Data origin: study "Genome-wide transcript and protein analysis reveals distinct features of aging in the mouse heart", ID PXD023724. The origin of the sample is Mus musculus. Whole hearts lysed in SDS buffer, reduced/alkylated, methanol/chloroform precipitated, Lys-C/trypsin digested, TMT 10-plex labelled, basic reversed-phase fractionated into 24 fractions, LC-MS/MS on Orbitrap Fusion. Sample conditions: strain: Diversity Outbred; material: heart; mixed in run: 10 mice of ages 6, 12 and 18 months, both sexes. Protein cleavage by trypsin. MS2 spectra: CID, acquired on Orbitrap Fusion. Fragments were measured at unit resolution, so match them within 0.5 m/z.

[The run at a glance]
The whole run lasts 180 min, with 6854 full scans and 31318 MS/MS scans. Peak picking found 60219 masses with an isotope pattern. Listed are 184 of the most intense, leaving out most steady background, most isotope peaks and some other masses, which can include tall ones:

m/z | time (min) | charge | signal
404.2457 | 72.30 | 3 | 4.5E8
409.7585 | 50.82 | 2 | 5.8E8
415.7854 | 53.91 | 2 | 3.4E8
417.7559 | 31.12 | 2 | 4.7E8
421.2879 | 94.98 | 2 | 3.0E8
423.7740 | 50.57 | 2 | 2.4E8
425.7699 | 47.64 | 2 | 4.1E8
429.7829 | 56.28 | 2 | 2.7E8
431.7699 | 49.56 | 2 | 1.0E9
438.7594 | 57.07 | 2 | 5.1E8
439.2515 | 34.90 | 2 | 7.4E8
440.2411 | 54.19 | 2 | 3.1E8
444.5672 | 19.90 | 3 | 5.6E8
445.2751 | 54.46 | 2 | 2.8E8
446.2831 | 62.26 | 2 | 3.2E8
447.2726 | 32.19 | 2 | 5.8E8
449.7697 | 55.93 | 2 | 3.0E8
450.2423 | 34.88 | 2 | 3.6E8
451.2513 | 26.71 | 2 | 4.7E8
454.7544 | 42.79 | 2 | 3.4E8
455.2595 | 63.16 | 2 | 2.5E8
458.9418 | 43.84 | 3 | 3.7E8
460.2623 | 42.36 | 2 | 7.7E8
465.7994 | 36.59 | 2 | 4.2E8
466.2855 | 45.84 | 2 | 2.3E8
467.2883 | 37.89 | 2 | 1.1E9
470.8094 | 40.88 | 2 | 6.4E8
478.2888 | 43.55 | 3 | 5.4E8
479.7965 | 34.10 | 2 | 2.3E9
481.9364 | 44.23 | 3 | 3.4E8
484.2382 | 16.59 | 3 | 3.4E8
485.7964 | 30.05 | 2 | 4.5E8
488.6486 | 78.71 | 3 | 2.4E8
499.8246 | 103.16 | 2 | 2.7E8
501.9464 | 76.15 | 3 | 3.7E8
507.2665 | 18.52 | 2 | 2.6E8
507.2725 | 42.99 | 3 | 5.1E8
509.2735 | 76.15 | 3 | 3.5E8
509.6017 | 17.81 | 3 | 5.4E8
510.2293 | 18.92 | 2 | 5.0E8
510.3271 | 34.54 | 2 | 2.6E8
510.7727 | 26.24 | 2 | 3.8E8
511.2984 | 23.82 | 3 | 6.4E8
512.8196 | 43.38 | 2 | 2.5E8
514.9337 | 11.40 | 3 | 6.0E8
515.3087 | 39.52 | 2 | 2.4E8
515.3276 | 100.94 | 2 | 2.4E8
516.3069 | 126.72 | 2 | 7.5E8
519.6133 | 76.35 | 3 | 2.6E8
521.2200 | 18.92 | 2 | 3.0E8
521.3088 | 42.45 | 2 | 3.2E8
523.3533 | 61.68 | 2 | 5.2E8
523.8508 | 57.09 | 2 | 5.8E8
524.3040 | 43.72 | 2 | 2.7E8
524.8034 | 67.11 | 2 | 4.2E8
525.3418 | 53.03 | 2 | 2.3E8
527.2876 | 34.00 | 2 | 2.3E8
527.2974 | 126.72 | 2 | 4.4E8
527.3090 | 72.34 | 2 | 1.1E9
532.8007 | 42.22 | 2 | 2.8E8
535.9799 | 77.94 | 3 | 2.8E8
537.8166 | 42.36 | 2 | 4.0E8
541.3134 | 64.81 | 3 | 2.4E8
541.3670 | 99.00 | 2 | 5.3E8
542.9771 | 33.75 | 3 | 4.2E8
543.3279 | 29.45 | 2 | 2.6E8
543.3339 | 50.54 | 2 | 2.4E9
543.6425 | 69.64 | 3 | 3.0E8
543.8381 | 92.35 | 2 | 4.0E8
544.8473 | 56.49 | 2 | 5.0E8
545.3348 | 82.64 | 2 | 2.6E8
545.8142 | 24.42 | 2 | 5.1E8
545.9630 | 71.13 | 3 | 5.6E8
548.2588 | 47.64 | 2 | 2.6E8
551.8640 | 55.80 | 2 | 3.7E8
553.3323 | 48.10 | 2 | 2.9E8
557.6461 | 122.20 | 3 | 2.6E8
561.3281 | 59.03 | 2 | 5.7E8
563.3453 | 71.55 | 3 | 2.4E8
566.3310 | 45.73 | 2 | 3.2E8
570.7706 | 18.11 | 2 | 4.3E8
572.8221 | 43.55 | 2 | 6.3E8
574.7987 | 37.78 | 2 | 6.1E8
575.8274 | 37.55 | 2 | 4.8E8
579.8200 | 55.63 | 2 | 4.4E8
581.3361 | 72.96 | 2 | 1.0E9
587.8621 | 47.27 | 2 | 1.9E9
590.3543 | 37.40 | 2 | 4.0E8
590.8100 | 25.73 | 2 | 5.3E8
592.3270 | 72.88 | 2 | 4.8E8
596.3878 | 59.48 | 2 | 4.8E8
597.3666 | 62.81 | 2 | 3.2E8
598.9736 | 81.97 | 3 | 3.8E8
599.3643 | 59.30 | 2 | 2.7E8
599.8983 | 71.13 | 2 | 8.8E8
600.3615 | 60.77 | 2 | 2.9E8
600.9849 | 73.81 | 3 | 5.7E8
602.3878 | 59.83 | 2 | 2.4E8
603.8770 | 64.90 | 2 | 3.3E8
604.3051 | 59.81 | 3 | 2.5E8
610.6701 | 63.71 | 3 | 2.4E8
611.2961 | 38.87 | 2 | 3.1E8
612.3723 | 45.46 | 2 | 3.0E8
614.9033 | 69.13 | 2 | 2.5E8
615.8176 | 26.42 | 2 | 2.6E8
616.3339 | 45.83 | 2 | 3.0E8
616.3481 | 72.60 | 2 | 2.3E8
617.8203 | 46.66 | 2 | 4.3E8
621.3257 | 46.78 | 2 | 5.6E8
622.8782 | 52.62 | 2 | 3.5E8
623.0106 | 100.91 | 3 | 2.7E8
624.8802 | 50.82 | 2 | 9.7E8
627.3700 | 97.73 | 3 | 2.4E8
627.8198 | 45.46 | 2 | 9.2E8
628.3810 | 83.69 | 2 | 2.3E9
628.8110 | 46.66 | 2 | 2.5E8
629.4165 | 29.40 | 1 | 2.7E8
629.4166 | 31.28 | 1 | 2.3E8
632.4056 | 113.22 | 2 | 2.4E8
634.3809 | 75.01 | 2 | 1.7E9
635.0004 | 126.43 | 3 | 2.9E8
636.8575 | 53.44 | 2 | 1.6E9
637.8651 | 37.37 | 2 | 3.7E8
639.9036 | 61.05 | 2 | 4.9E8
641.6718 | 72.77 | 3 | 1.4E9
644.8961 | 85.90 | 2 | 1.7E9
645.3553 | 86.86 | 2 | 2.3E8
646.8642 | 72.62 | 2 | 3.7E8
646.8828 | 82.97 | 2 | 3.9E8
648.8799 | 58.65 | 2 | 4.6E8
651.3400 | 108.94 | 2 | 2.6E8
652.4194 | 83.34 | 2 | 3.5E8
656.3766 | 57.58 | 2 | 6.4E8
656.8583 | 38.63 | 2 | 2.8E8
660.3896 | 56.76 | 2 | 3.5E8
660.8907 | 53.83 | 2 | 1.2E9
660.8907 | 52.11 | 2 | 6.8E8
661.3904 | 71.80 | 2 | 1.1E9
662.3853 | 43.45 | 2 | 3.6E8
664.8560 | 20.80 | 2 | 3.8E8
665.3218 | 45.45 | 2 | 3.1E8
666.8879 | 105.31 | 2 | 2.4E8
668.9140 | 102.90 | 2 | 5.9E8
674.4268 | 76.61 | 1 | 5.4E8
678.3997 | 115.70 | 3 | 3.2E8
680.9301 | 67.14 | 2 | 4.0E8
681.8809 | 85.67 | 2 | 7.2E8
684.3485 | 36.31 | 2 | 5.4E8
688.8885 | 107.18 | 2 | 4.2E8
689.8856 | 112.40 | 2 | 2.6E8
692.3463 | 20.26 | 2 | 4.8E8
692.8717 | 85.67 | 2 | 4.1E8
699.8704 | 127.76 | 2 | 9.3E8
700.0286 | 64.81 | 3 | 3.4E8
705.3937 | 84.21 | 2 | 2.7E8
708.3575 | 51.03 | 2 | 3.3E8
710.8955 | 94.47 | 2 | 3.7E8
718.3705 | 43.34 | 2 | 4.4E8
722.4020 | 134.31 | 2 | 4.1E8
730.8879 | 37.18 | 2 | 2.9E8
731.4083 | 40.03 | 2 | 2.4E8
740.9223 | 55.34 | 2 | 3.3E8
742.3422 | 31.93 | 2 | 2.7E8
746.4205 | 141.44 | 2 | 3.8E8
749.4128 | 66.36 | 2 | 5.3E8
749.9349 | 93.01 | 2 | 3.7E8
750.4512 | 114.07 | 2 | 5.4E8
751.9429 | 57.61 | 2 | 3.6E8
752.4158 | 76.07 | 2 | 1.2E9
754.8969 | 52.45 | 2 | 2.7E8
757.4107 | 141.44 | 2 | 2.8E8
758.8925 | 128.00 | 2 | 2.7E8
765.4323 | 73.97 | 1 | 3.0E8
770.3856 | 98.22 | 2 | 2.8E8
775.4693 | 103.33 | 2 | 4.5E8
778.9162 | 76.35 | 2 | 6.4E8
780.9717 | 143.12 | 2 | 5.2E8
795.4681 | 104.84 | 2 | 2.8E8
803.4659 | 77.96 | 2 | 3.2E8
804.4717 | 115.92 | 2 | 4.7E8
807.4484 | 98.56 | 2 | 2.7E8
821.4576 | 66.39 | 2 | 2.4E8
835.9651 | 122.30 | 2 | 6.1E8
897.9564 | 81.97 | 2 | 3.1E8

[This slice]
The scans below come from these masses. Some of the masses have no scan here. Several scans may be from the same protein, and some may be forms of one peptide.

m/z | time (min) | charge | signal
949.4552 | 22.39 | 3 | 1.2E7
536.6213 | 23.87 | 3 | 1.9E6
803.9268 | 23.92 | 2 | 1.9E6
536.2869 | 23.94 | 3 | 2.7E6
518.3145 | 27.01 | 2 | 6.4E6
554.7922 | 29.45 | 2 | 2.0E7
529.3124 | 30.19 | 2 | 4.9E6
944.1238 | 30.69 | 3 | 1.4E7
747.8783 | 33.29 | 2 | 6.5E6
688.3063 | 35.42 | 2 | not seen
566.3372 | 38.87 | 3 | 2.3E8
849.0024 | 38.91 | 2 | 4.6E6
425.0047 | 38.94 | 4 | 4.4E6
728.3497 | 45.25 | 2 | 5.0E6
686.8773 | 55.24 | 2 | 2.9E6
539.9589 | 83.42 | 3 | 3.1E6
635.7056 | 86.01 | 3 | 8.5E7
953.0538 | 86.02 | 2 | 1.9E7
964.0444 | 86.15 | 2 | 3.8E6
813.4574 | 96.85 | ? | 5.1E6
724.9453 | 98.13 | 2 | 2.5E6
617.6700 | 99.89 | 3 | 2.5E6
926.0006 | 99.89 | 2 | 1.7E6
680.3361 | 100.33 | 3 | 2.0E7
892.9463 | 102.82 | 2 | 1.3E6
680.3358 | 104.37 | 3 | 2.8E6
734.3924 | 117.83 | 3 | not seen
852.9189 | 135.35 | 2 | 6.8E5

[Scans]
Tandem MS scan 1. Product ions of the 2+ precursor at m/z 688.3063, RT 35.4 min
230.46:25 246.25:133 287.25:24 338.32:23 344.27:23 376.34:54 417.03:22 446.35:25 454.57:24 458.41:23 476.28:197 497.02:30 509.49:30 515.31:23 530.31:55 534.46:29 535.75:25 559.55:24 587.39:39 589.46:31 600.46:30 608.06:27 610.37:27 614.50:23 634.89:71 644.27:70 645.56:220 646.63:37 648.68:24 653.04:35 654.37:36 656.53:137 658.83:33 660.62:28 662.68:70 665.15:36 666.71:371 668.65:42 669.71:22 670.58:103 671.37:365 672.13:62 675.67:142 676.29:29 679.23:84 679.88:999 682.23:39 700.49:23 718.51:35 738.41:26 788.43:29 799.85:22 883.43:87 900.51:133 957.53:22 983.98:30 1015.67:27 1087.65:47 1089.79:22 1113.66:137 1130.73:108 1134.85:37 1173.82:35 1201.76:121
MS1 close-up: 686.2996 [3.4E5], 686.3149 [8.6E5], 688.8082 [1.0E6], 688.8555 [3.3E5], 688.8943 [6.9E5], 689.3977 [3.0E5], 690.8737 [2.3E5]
Ranked matches: unknown

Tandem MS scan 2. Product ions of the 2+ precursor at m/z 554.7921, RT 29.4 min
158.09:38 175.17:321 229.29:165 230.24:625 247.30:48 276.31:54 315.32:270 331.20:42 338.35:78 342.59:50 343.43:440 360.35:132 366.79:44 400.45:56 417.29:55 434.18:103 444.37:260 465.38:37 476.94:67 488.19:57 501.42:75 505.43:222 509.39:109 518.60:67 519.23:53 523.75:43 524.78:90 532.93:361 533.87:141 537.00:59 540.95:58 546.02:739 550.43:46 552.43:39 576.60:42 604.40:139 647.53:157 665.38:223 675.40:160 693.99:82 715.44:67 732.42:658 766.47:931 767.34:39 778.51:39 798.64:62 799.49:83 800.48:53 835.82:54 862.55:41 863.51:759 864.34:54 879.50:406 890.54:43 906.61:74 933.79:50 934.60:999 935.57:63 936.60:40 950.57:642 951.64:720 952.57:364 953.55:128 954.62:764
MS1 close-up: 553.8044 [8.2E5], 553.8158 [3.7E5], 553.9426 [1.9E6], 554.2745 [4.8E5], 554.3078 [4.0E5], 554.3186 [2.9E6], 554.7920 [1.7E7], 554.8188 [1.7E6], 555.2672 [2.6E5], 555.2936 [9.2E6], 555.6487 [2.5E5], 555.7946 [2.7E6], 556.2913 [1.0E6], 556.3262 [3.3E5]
Ranked matches:
#1 [+229.1629]-LTC[+57.0215]AGMAR - 99%
Assigned peaks: [(158.09, "y(1)-17"), (175.17, "y(1)"), (229.29, "y(2)-17"), (315.32, "a(1)"), (343.43, "b(1)"), (417.29, "y(4)-17"), (434.18, "y(4)"), (444.37, "b(2)"), (505.43, "y(5)"), (546.02, "prec-18^2"), (604.40, "b(3)"), (665.38, "y(6)"), (675.40, "b(4)"), (732.42, "b(5)"), (766.47, "y(7)"), (767.34, "y(7)+i"), (863.51, "b(6)"), (864.34, "b(6)+i"), (934.60, "b(7)"), (935.57, "b(7)+i")]

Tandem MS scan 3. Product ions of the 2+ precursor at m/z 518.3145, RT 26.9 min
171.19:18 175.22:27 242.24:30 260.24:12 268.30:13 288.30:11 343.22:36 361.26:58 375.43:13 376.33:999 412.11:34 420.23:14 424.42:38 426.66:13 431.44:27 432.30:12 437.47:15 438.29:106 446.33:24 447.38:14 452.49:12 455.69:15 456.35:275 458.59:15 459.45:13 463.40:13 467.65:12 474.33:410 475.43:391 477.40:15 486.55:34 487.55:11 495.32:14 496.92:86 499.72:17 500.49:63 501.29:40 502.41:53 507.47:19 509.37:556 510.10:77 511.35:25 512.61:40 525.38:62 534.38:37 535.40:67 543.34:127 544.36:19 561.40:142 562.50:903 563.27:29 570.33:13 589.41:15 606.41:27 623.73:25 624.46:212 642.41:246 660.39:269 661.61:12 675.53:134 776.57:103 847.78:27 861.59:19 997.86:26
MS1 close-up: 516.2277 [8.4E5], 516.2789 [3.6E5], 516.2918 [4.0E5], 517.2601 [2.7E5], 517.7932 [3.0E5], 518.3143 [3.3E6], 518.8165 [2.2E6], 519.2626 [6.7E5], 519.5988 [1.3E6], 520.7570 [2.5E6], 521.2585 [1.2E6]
Ranked matches:
#1 TSATLSVK[+229.1629] - 99%
Assigned peaks: [(242.24, "b(3)-18"), (343.22, "b(4)-18"), (361.26, "b(4)"), (376.33, "y(1)"), (424.42, "y(6)^2"), (446.33, "a(5)"), (456.35, "b(5)-18"), (474.33, "b(5)"), (475.43, "y(2)"), (509.37, "prec-18^2"), (543.34, "b(6)-18"), (544.36, "b(6)-18+i"), (561.40, "b(6)"), (562.50, "y(3)"), (642.41, "b(7)-18"), (660.39, "b(7)"), (675.53, "y(4)"), (776.57, "y(5)")]

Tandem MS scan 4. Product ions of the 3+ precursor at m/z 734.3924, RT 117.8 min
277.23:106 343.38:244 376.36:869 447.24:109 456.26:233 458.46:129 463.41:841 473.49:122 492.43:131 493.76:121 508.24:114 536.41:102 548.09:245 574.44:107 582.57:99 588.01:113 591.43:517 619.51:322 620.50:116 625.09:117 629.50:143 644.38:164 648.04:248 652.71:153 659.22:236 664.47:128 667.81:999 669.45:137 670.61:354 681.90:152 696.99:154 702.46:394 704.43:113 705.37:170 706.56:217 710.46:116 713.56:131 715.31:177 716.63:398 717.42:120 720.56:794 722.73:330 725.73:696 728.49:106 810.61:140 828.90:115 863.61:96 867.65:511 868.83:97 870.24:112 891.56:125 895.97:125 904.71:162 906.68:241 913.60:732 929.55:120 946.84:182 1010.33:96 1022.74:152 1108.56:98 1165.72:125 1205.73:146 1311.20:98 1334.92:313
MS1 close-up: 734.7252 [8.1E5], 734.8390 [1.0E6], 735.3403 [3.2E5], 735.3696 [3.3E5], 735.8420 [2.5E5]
Ranked matches:
#1 [+229.1629]-LIYTWGNQEFEQSK[+229.1629] - 99%
Assigned peaks: [(343.38, "b(1)"), (376.36, "y(1)"), (463.41, "y(2)"), (574.44, "y(3)-17"), (591.43, "y(3)"), (619.51, "b(3)"), (620.50, "b(3)+i"), (667.81, "b(9)^2"), (702.46, "y(4)-18 or b(4)-18"), (720.56, "y(4) or b(4)"), (728.49, "prec-18^3"), (867.65, "y(5)"), (868.83, "y(5)+i"), (870.24, "b(12)^2"), (904.71, "b(13)-18^2"), (906.68, "b(5)"), (913.60, "b(13)^2"), (1205.73, "b(8)"), (1334.92, "b(9)")]

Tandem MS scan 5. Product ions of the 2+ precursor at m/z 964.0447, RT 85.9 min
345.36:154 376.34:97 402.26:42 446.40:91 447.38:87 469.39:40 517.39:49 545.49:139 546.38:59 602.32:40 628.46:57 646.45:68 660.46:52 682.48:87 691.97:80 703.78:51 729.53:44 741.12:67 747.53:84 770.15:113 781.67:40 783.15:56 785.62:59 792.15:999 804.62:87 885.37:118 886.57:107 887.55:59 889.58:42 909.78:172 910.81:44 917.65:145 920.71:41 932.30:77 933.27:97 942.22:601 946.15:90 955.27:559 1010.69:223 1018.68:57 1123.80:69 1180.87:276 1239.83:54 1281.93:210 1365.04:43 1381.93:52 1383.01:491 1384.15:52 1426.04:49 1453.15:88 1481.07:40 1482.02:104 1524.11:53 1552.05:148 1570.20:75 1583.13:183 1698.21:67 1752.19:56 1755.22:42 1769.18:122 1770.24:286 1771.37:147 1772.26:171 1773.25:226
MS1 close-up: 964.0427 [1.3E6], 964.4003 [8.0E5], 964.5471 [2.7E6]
Ranked matches: no confident match

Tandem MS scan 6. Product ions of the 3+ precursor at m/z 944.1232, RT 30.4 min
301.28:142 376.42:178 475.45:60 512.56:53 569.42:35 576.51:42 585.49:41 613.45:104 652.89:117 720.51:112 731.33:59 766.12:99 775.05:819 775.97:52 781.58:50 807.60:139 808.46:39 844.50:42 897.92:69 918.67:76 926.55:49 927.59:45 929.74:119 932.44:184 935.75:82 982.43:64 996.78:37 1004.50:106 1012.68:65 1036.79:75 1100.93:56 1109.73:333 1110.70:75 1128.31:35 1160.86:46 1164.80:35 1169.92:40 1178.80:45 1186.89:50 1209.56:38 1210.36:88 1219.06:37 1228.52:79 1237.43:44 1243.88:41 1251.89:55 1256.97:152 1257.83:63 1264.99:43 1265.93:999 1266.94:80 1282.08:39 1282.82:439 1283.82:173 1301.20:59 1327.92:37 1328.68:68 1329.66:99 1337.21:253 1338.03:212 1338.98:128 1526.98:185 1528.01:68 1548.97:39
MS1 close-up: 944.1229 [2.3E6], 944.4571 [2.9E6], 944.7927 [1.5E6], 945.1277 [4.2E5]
Ranked matches: no reliable match

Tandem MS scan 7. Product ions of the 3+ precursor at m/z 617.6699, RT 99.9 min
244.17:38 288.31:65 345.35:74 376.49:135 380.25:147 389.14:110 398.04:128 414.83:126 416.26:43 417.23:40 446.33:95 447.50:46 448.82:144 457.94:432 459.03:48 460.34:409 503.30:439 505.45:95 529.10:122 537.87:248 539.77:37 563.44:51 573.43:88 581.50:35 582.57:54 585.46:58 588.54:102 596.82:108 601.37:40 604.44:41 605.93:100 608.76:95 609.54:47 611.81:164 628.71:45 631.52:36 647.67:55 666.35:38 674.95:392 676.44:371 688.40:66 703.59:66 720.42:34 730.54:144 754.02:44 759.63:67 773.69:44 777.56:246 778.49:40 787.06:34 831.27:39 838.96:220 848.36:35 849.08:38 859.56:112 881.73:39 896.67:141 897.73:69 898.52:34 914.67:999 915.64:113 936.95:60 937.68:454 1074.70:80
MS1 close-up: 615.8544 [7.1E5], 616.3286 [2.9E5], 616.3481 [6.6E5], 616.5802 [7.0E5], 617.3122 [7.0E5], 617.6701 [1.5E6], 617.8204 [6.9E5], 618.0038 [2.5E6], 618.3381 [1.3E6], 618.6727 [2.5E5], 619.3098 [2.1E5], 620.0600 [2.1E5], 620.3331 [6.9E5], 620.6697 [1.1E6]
Ranked matches:
#1 [+229.1629]-GYILTC[+57.0215]PSNLGTGLR - 99%
Assigned peaks: [(288.31, "y(2)"), (345.35, "y(3)"), (446.33, "y(4)"), (448.82, "y(9)-18^2"), (457.94, "y(9)^2"), (503.30, "y(5)"), (529.10, "y(10)-18^2"), (537.87, "y(10)^2"), (563.44, "b(3)"), (588.54, "y(11)^2"), (611.81, "prec-18^3"), (674.95, "b(10)^2"), (676.44, "b(4)"), (703.59, "b(11)^2"), (730.54, "y(7)"), (754.02, "b(12)^2"), (759.63, "b(5)-18"), (777.56, "b(5)"), (778.49, "b(5)+i"), (838.96, "b(14)^2"), (914.67, "y(9)"), (915.64, "y(9)+i"), (937.68, "b(6)"), (1074.70, "y(10)")]

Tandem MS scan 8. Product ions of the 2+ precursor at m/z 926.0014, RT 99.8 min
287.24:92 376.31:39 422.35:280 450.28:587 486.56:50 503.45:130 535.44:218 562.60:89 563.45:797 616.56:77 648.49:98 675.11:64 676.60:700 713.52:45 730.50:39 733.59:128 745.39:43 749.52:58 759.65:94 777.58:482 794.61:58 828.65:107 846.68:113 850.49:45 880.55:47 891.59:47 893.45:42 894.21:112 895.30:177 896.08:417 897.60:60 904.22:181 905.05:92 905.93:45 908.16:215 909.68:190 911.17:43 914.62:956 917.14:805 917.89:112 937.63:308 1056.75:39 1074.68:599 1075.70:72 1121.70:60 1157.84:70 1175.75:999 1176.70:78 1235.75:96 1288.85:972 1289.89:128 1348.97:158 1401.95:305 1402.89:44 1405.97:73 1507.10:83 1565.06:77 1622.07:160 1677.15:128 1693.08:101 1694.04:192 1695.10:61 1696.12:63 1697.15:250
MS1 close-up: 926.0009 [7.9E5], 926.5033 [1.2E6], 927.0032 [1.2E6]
Same neutral mass as scan 7, at another charge and at about the same time. Shared peaks include that scan's b(3), b(4), b(5), b(6), y(5), y(7), y(9) and y(10).
Ranked matches:
#1 [+229.1629]-GYILTC[+57.0215]PSNLGTGLR - 99%
Assigned peaks: [(287.24, "b(1)"), (422.35, "a(2)"), (450.28, "b(2)"), (503.45, "y(5)"), (535.44, "a(3)"), (563.45, "b(3)"), (616.56, "y(6)"), (648.49, "a(4)"), (676.60, "b(4)"), (713.52, "y(7)-17"), (730.50, "y(7)"), (749.52, "a(5)"), (759.65, "b(5)-18"), (777.58, "b(5)"), (897.60, "y(9)-17"), (909.68, "a(6)"), (914.62, "y(9)"), (917.14, "prec-18^2"), (937.63, "b(6)"), (1056.75, "y(10)-18"), (1074.68, "y(10)"), (1075.70, "y(10)+i"), (1121.70, "b(8)"), (1157.84, "y(11)-18"), (1175.75, "y(11)"), (1176.70, "y(11)+i"), (1235.75, "b(9)"), (1288.85, "y(12)"), (1289.89, "y(12)+i"), (1348.97, "b(10)"), (1401.95, "y(13)"), (1402.89, "y(13)+i"), (1405.97, "b(11)"), (1507.10, "b(12)"), (1565.06, "y(14)"), (1677.15, "b(14)")]

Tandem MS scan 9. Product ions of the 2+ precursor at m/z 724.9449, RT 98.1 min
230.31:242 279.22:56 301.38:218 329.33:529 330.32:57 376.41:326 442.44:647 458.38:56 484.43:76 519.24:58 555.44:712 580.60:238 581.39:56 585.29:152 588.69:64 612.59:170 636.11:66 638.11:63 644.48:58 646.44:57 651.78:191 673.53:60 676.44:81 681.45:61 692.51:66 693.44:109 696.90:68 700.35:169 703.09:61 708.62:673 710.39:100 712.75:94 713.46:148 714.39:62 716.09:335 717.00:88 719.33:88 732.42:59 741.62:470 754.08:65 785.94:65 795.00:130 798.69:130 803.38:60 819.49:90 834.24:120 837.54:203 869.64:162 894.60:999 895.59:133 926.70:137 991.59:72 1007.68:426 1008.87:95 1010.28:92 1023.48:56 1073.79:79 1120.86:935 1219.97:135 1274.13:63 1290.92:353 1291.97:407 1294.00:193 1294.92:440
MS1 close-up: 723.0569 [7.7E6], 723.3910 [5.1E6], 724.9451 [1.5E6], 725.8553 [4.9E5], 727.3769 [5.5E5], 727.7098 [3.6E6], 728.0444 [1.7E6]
Ranked matches:
#1 [+229.1629]-VLIGEGAGFK[+229.1629] - 99%
Assigned peaks: [(301.38, "a(1)"), (329.33, "b(1)"), (376.41, "y(1)"), (442.44, "b(2)"), (555.44, "b(3)"), (580.60, "y(3)"), (612.59, "b(4)"), (708.62, "y(5)"), (716.09, "prec-18^2"), (741.62, "b(5)"), (798.69, "b(6)"), (819.49, "y(6)-18"), (837.54, "y(6)"), (869.64, "b(7)"), (894.60, "y(7)"), (895.59, "y(7)+i"), (926.70, "b(8)"), (1007.68, "y(8)"), (1008.87, "y(8)+i"), (1073.79, "b(9)"), (1120.86, "y(9)")]

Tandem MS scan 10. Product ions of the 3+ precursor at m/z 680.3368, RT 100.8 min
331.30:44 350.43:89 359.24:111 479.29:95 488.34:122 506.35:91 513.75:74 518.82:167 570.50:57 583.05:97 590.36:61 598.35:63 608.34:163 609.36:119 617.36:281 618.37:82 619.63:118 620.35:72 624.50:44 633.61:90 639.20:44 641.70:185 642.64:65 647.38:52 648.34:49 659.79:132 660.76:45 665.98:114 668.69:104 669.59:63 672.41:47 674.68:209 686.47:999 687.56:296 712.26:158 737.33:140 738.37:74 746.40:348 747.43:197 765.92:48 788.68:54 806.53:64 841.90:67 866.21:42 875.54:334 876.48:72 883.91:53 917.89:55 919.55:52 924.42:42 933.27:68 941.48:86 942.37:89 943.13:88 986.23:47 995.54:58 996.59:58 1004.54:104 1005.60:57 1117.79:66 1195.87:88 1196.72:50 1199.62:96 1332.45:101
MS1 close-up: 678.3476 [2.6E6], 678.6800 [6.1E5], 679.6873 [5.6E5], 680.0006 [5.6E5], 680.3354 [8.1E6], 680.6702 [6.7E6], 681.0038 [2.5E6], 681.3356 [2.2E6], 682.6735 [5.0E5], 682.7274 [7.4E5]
Ranked matches: unidentified

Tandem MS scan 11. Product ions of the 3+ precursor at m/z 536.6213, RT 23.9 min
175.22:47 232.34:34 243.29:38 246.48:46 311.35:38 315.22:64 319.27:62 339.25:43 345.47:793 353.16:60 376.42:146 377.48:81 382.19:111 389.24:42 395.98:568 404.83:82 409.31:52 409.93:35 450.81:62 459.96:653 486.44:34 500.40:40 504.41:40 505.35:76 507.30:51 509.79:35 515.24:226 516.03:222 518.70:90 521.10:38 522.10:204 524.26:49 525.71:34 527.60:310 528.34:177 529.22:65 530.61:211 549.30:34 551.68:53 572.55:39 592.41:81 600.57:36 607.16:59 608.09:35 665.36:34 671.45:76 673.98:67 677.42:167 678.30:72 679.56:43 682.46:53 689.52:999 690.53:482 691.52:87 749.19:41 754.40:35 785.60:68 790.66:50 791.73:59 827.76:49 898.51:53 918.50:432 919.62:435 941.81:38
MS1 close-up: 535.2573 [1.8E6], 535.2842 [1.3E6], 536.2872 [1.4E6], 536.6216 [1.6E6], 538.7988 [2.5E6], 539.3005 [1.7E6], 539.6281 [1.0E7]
Ranked matches:
#1 [+229.1629]-DGM[+15.9949]QLQPSEK[+229.1629] at M+1 - 99%
Assigned peaks: [(345.47, "y(4)^2 or b(1)"), (376.42, "y(1)"), (395.98, "b(5)^2"), (409.31, "y(5)^2"), (459.96, "b(6)^2"), (505.35, "y(2)"), (530.61, "prec-18^3"), (549.30, "b(3)"), (592.41, "y(3)"), (671.45, "y(4)-18"), (677.42, "b(4)"), (678.30, "b(4)+i"), (689.52, "y(4)"), (690.53, "y(4)+i"), (918.50, "b(6)")]

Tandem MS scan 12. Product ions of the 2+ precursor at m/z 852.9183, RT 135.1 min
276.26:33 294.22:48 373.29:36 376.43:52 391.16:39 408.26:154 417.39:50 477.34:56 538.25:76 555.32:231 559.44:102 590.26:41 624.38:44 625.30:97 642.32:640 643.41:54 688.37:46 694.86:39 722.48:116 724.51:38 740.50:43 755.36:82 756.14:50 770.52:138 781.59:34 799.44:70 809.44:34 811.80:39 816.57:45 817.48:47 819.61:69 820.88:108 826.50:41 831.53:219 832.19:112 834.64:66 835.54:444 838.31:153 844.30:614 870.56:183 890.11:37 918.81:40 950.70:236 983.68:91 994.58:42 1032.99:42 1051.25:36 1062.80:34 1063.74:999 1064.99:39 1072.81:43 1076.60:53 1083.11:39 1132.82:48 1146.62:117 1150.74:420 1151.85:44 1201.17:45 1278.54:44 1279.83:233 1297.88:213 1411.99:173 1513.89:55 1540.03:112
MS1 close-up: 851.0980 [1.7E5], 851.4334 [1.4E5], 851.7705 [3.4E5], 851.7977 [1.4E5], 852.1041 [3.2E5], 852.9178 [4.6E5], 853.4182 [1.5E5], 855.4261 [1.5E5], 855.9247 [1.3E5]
Ranked matches:
#1 [+229.1629]-SLEYLDLSFNQM[+15.9949] - 99%
Assigned peaks: [(276.26, "y(2)-18"), (294.22, "y(2)"), (391.16, "y(3)-17"), (408.26, "y(3)"), (538.25, "y(4)-17"), (555.32, "y(4)"), (559.44, "b(3)"), (624.38, "y(5)-18"), (625.30, "y(5)-17"), (642.32, "y(5)"), (643.41, "y(5)+i"), (722.48, "b(4)"), (755.36, "y(6)"), (817.48, "b(5)-18"), (835.54, "b(5)"), (844.30, "prec-18^2"), (870.56, "y(7)"), (950.70, "b(6)"), (983.68, "y(8)"), (1063.74, "b(7)"), (1132.82, "b(8)-18"), (1146.62, "y(9)"), (1150.74, "b(8)"), (1151.85, "b(8)+i"), (1279.83, "b(9)-18"), (1297.88, "b(9)"), (1411.99, "b(10)"), (1540.03, "b(11)")]

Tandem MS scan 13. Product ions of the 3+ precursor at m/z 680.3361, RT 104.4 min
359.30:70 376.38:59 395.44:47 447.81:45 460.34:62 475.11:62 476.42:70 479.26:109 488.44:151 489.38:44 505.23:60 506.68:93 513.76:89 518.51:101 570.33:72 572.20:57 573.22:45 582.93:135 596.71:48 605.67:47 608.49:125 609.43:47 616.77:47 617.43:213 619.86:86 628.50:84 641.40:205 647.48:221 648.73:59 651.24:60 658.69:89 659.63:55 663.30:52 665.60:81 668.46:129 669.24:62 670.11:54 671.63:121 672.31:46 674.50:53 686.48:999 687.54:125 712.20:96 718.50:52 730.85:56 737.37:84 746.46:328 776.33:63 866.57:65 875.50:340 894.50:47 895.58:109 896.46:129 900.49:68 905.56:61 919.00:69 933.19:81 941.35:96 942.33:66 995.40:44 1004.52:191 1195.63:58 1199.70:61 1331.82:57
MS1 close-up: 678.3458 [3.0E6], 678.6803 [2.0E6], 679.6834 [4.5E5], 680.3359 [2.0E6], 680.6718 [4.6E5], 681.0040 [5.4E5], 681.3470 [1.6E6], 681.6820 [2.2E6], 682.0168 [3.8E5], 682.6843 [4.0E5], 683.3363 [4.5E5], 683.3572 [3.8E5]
Ranked matches: no confident match

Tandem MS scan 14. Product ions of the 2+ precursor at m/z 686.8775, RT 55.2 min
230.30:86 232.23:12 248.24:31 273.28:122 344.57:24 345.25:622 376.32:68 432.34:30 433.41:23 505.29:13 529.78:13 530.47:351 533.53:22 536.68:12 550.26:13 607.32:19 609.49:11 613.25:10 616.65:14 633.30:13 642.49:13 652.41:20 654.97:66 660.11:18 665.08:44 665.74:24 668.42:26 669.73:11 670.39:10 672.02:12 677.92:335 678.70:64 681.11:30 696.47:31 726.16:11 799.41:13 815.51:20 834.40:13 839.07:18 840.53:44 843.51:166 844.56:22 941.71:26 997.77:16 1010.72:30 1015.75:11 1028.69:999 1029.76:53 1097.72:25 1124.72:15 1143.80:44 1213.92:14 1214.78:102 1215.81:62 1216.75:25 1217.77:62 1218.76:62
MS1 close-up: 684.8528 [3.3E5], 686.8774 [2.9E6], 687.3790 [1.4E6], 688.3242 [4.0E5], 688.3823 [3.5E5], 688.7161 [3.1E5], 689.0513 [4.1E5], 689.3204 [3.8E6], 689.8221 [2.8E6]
Ranked matches:
#1 [+229.1629]-N[+0.9840]STYFPGK[+229.1629] - 99%
Assigned peaks: [(345.25, "b(1)"), (376.32, "y(1)"), (432.34, "b(2)"), (433.41, "y(2)"), (530.47, "y(3)"), (533.53, "b(3)"), (668.42, "a(4)"), (677.92, "prec-18^2"), (696.47, "b(4)"), (815.51, "a(5)"), (840.53, "y(5)"), (843.51, "b(5)"), (844.56, "b(5)+i"), (941.71, "y(6)"), (1010.72, "y(7)-18"), (1028.69, "y(7)"), (1029.76, "y(7)+i")]

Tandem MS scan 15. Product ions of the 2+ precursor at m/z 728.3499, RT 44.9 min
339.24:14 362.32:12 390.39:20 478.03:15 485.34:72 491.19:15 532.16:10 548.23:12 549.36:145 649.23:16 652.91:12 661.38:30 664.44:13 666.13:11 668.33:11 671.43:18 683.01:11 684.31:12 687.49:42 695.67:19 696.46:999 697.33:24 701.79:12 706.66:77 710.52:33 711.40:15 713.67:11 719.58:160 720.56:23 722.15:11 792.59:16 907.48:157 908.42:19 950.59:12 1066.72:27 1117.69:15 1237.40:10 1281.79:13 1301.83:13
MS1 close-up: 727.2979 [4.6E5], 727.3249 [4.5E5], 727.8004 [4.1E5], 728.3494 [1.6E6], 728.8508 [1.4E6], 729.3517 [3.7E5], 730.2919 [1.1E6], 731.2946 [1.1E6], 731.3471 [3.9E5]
Ranked matches:
#1 [+229.1629]-C[+57.0215]TGLMDNM[+15.9949]LR - 99%
Assigned peaks: [(390.39, "b(1)"), (549.36, "y(4)"), (661.38, "b(4)"), (719.58, "prec-18^2"), (907.48, "b(6)"), (908.42, "b(6)+i"), (1066.72, "y(9)")]

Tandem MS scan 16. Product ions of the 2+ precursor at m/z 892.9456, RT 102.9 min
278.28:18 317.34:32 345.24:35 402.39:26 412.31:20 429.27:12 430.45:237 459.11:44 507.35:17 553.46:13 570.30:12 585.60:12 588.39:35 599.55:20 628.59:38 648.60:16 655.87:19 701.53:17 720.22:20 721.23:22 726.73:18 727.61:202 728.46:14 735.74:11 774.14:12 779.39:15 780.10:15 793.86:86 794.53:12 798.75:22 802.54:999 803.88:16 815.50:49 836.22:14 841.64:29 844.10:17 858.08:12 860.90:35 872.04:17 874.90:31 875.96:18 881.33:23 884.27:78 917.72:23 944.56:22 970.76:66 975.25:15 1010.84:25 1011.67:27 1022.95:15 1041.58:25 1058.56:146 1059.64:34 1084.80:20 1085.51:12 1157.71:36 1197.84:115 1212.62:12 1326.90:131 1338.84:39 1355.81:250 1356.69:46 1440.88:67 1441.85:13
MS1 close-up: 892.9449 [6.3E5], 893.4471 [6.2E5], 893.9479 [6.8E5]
Ranked matches:
#1 [+229.1629]-SIPTVNENLENYY - 99%
Assigned peaks: [(317.34, "b(1)"), (345.24, "y(2)"), (402.39, "a(2)"), (412.31, "b(2)-18"), (430.45, "b(2)"), (588.39, "y(4)"), (628.59, "b(4)"), (727.61, "b(5)"), (728.46, "b(5)+i"), (815.50, "y(6)"), (841.64, "b(6)"), (884.27, "prec-18^2"), (944.56, "y(7)"), (970.76, "b(7)"), (1041.58, "y(8)-17"), (1058.56, "y(8)"), (1059.64, "y(8)+i"), (1157.71, "y(9)"), (1197.84, "b(9)"), (1326.90, "b(10)"), (1338.84, "y(11)-17"), (1355.81, "y(11)"), (1356.69, "y(11)+i"), (1440.88, "b(11)"), (1441.85, "b(11)+i")]

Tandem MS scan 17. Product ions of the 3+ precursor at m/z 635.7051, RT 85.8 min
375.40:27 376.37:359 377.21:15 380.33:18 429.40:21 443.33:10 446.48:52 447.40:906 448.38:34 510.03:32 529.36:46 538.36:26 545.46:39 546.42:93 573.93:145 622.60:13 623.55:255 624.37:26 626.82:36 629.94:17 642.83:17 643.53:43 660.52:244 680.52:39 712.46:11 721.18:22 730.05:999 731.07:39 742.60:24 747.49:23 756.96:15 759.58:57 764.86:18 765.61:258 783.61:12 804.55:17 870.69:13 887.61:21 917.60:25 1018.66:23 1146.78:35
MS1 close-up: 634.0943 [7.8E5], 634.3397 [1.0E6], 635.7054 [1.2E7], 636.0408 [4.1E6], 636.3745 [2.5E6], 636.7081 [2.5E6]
Ranked matches:
#1 [+229.1629]-DTVTTGLTGAVNVAK[+229.1629] - 99%
Assigned peaks: [(376.37, "y(1)"), (377.21, "y(1)+i"), (429.40, "y(2)-18"), (447.40, "y(2)"), (448.38, "y(2)+i"), (510.03, "b(8)^2"), (538.36, "b(9)^2"), (545.46, "b(3)"), (546.42, "y(3)"), (573.93, "b(10)^2"), (623.55, "b(11)^2"), (643.53, "y(4)-17"), (660.52, "y(4)"), (680.52, "b(12)^2"), (730.05, "b(13)^2"), (742.60, "y(5)-17"), (747.49, "b(5)"), (759.58, "y(5)"), (765.61, "b(14)^2"), (804.55, "b(6)"), (887.61, "y(7)"), (917.60, "b(7)"), (1018.66, "b(8)"), (1146.78, "b(10)")]

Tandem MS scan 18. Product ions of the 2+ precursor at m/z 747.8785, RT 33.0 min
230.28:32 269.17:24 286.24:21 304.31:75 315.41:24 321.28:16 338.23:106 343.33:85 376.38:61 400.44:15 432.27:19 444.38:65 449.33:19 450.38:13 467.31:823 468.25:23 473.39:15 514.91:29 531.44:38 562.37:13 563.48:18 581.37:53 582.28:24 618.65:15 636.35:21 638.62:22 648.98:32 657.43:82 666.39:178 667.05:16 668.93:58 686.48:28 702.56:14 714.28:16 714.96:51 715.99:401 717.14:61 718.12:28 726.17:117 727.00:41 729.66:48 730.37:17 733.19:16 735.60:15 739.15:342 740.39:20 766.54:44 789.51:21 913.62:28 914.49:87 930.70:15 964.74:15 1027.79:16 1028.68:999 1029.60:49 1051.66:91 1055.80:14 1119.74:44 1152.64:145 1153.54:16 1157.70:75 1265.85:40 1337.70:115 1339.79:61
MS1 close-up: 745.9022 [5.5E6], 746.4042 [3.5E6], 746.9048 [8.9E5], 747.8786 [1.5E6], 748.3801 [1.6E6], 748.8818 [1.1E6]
Ranked matches:
#1 [+229.1629]-ITHGQFDERY - 99%
Assigned peaks: [(315.41, "a(1)"), (338.23, "y(2)"), (343.33, "b(1)"), (444.38, "b(2)"), (467.31, "y(3)"), (468.25, "y(3)+i"), (563.48, "b(3)-18"), (581.37, "b(3)"), (657.43, "b(9)^2"), (739.15, "prec-18^2"), (766.54, "b(5)"), (913.62, "b(6)"), (914.49, "y(7)"), (1028.68, "b(7)"), (1029.60, "b(7)+i"), (1051.66, "y(8)"), (1152.64, "y(9)"), (1153.54, "y(9)+i"), (1157.70, "b(8)")]

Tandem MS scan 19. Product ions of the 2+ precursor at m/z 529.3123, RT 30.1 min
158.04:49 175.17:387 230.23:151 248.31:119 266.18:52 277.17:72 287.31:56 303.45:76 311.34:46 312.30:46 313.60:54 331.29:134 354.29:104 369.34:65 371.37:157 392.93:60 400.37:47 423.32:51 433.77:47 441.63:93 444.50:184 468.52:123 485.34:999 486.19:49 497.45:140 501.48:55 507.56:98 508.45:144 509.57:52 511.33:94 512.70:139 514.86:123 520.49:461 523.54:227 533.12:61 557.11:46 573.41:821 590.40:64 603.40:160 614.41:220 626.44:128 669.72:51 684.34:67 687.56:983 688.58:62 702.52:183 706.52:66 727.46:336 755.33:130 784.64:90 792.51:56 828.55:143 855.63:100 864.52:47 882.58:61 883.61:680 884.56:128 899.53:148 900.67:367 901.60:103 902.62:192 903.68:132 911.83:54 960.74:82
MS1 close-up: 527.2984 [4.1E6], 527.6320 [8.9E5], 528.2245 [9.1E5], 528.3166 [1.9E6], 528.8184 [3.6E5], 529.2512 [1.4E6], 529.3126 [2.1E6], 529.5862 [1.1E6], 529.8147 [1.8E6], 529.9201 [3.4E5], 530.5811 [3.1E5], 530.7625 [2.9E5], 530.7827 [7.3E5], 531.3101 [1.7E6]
Ranked matches:
#1 [+229.1629]-TLENPVR - 99%
Assigned peaks: [(175.17, "y(1)"), (331.29, "b(1)"), (354.29, "y(3)-17"), (371.37, "y(3)"), (444.50, "b(2)"), (485.34, "y(4)"), (486.19, "y(4)+i"), (520.49, "prec-18^2"), (573.41, "b(3)"), (614.41, "y(5)"), (687.56, "b(4)"), (688.58, "b(4)+i"), (727.46, "y(6)"), (784.64, "b(5)"), (855.63, "a(6)"), (883.61, "b(6)"), (884.56, "b(6)+i")]

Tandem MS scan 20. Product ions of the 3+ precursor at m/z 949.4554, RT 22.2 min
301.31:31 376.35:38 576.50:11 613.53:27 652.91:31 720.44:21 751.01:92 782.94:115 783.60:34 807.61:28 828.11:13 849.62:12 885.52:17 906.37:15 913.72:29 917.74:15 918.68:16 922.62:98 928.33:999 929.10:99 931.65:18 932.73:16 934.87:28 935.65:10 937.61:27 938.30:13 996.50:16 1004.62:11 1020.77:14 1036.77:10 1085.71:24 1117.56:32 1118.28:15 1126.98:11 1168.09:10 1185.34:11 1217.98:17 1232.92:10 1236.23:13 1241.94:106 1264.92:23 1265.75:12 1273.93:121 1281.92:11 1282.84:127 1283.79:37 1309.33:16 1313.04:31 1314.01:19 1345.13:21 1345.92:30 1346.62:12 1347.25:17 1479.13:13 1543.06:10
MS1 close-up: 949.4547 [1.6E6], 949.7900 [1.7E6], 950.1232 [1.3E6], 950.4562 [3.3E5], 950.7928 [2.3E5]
Ranked matches:
#1 [+229.1629]-APNTPASGANGDGSM[+15.9949]SQTQSGSTVK[+229.1629], carrying a sodium ion in place of a proton (+21.982 Da) at an undetermined site - 40%
Assigned peaks: [(301.31, "b(1)"), (376.35, "y(1)"), (613.53, "b(4)"), (652.91, "b(12)^2"), (720.44, "y(5)"), (807.61, "y(6)"), (1117.56, "y(21)^2"), (1264.92, "y(24)-18^2"), (1273.93, "y(24)^2")]

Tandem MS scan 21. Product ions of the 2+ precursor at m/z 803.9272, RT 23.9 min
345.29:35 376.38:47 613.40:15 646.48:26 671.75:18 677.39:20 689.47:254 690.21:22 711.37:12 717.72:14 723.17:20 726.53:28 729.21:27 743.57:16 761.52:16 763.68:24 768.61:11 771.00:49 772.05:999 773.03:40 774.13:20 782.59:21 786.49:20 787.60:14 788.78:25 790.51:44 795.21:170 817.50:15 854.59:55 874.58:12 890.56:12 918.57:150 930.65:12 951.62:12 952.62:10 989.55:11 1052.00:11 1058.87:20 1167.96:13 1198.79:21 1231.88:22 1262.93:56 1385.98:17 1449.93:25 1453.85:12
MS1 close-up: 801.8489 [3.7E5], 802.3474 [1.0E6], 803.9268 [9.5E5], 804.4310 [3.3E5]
Ranked matches:
#1 [+229.1629]-DGM[+15.9949]QLQPSEK[+229.1629] - 99%
Assigned peaks: [(345.29, "b(1)"), (376.38, "y(1)"), (677.39, "b(4)"), (689.47, "y(4)"), (790.51, "b(5)"), (795.21, "prec-18^2"), (918.57, "b(6)"), (1058.87, "y(7)"), (1231.88, "b(9)"), (1262.93, "y(9)")]

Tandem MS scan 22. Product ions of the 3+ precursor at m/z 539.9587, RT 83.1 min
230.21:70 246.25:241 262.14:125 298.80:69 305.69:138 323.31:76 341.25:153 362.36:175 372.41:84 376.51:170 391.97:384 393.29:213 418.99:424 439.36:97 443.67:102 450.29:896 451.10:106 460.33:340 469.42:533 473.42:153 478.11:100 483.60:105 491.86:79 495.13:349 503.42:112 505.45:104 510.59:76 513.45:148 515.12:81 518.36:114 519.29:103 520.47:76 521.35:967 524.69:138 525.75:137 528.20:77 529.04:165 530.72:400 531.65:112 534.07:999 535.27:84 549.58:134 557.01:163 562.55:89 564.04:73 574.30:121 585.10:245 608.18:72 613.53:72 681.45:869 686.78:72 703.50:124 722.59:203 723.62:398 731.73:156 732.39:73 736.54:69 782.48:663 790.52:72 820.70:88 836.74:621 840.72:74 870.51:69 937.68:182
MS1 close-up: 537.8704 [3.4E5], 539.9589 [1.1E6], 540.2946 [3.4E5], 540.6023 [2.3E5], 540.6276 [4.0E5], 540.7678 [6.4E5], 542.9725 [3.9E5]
Ranked matches:
#1 [+229.1629]-PVSPLLTC[+57.0215]AGM[+15.9949]AR - 99%
Assigned peaks: [(246.25, "y(2)"), (341.25, "y(6)^2"), (391.97, "y(7)^2"), (393.29, "y(3)"), (418.99, "b(6)^2"), (450.29, "y(4)"), (451.10, "y(4)+i"), (460.33, "b(7)-18^2"), (469.42, "b(7)^2"), (513.45, "b(3)"), (521.35, "y(5)"), (534.07, "prec-18^3"), (549.58, "b(8)^2"), (585.10, "b(9)^2"), (613.53, "b(10)^2"), (681.45, "y(6)"), (722.59, "b(12)^2"), (723.62, "b(5)"), (782.48, "y(7)"), (836.74, "b(6)"), (937.68, "b(7)")]

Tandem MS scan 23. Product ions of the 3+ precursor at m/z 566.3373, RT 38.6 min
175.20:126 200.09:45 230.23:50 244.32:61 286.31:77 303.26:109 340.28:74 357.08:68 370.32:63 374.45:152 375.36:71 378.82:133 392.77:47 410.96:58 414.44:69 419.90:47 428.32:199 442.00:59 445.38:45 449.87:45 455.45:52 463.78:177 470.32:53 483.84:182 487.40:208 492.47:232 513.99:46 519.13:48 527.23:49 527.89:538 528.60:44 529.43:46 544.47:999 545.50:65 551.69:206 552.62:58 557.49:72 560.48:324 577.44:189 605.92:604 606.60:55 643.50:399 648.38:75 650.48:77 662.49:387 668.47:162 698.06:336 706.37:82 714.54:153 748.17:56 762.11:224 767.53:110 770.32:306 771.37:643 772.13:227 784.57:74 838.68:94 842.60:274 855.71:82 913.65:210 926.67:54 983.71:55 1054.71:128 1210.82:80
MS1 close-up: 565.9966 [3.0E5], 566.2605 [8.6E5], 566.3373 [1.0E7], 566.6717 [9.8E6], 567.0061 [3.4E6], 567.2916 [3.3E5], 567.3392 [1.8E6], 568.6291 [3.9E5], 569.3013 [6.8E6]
Ranked matches:
#1 [+229.1629]-TRPTVAAGAVGLAQR - 99%
Assigned peaks: [(175.20, "y(1)"), (286.31, "y(2)-17"), (303.26, "y(2)"), (374.45, "y(3)"), (392.77, "b(5)^2"), (428.32, "b(6)^2"), (463.78, "b(7)^2"), (487.40, "y(4) or b(2)"), (492.47, "b(8)^2"), (527.89, "b(9)^2"), (544.47, "y(5)"), (545.50, "y(5)+i"), (557.49, "y(12)^2"), (560.48, "prec-18^3"), (577.44, "b(10)^2"), (605.92, "y(13)^2 or b(11)^2"), (643.50, "y(6)"), (662.49, "b(12)^2"), (668.47, "b(4)-17"), (698.06, "b(13)^2"), (714.54, "y(7)"), (762.11, "b(14)^2"), (767.53, "b(5)-17"), (771.37, "y(8)"), (784.57, "b(5)"), (838.68, "b(6)-17"), (842.60, "y(9)"), (855.71, "b(6)"), (913.65, "y(10)"), (926.67, "b(7)"), (983.71, "b(8)"), (1054.71, "b(9)")]

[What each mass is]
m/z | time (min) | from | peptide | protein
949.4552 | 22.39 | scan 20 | [+229.1629]-APNTPASGANGDGSM[+15.9949]SQTQSGSTVK[+229.1629] + a sodium ion in place of a proton (+21.982 Da) (site open) (only a guess) | Protease 1 (P15636) of Achromobacter lyticus, a contaminant, if the peptide is right
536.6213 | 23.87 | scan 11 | [+229.1629]-DGM[+15.9949]QLQPSEK[+229.1629] at M+1 | Obscn
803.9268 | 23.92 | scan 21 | [+229.1629]-DGM[+15.9949]QLQPSEK[+229.1629] | Obscn
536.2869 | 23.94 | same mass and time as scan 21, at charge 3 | [+229.1629]-DGM[+15.9949]QLQPSEK[+229.1629] | Obscn
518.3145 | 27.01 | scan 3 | TSATLSVK[+229.1629] | Obscn
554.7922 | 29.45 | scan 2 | [+229.1629]-LTC[+57.0215]AGMAR | Ckmt2
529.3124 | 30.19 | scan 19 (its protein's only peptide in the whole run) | [+229.1629]-TLENPVR | Sec16a (rests on one peptide)
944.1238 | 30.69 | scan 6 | unlabelled | -
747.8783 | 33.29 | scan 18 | [+229.1629]-ITHGQFDERY | Ckmt2
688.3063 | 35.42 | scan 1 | unlabelled | -
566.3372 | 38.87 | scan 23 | [+229.1629]-TRPTVAAGAVGLAQR | Acadm
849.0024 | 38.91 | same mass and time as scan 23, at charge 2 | [+229.1629]-TRPTVAAGAVGLAQR | Acadm
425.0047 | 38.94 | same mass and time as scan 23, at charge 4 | [+229.1629]-TRPTVAAGAVGLAQR | Acadm
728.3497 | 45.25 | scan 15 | [+229.1629]-C[+57.0215]TGLMDNM[+15.9949]LR | Ndufc2
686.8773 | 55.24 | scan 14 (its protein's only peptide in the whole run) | [+229.1629]-N[+0.9840]STYFPGK[+229.1629] | Slc4a1 (rests on one peptide)
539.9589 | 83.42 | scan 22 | [+229.1629]-PVSPLLTC[+57.0215]AGM[+15.9949]AR | Ckmt2
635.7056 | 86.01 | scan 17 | [+229.1629]-DTVTTGLTGAVNVAK[+229.1629] | Plin4
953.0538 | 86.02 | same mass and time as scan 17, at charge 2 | [+229.1629]-DTVTTGLTGAVNVAK[+229.1629] | Plin4
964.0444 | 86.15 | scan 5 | unlabelled | -
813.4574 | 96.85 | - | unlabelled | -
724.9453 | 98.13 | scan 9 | [+229.1629]-VLIGEGAGFK[+229.1629] | Acadm
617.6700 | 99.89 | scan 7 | [+229.1629]-GYILTC[+57.0215]PSNLGTGLR | Ckmt2 (or a close relative)
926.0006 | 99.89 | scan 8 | [+229.1629]-GYILTC[+57.0215]PSNLGTGLR | Ckmt2 (or a close relative)
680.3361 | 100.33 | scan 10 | unlabelled | -
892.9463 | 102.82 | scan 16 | [+229.1629]-SIPTVNENLENYY | Lum
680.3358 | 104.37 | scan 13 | unlabelled | -
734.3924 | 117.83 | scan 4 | [+229.1629]-LIYTWGNQEFEQSK[+229.1629] | Uqcrq
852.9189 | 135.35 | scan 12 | [+229.1629]-SLEYLDLSFNQM[+15.9949] | Lum

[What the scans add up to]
- Scans 2, 7, 8, 18 and 22: 4 peptides of Creatine kinase S-type, mitochondrial (Ckmt2, Q6P8J7). These scans cover residues 150-159, 231-243 and 312-326 of its 419 residues. 1 of the peptides could also come from a close relative.
- Scans 3, 11 and 21: 2 peptides of Obscurin (Obscn, A2AAJ9). These scans cover residues 2367-2376 and 4120-4127 of its 8886 residues.
- Scans 9 and 23: 2 peptides of Medium-chain specific acyl-CoA dehydrogenase, mitochondrial (Acadm, P45952). These scans cover residues 262-271 and 280-294 of its 421 residues.
- Scans 12 and 16: 2 peptides of Lumican (Lum, P51885). These scans cover residues 185-196 and 268-280 of its 338 residues.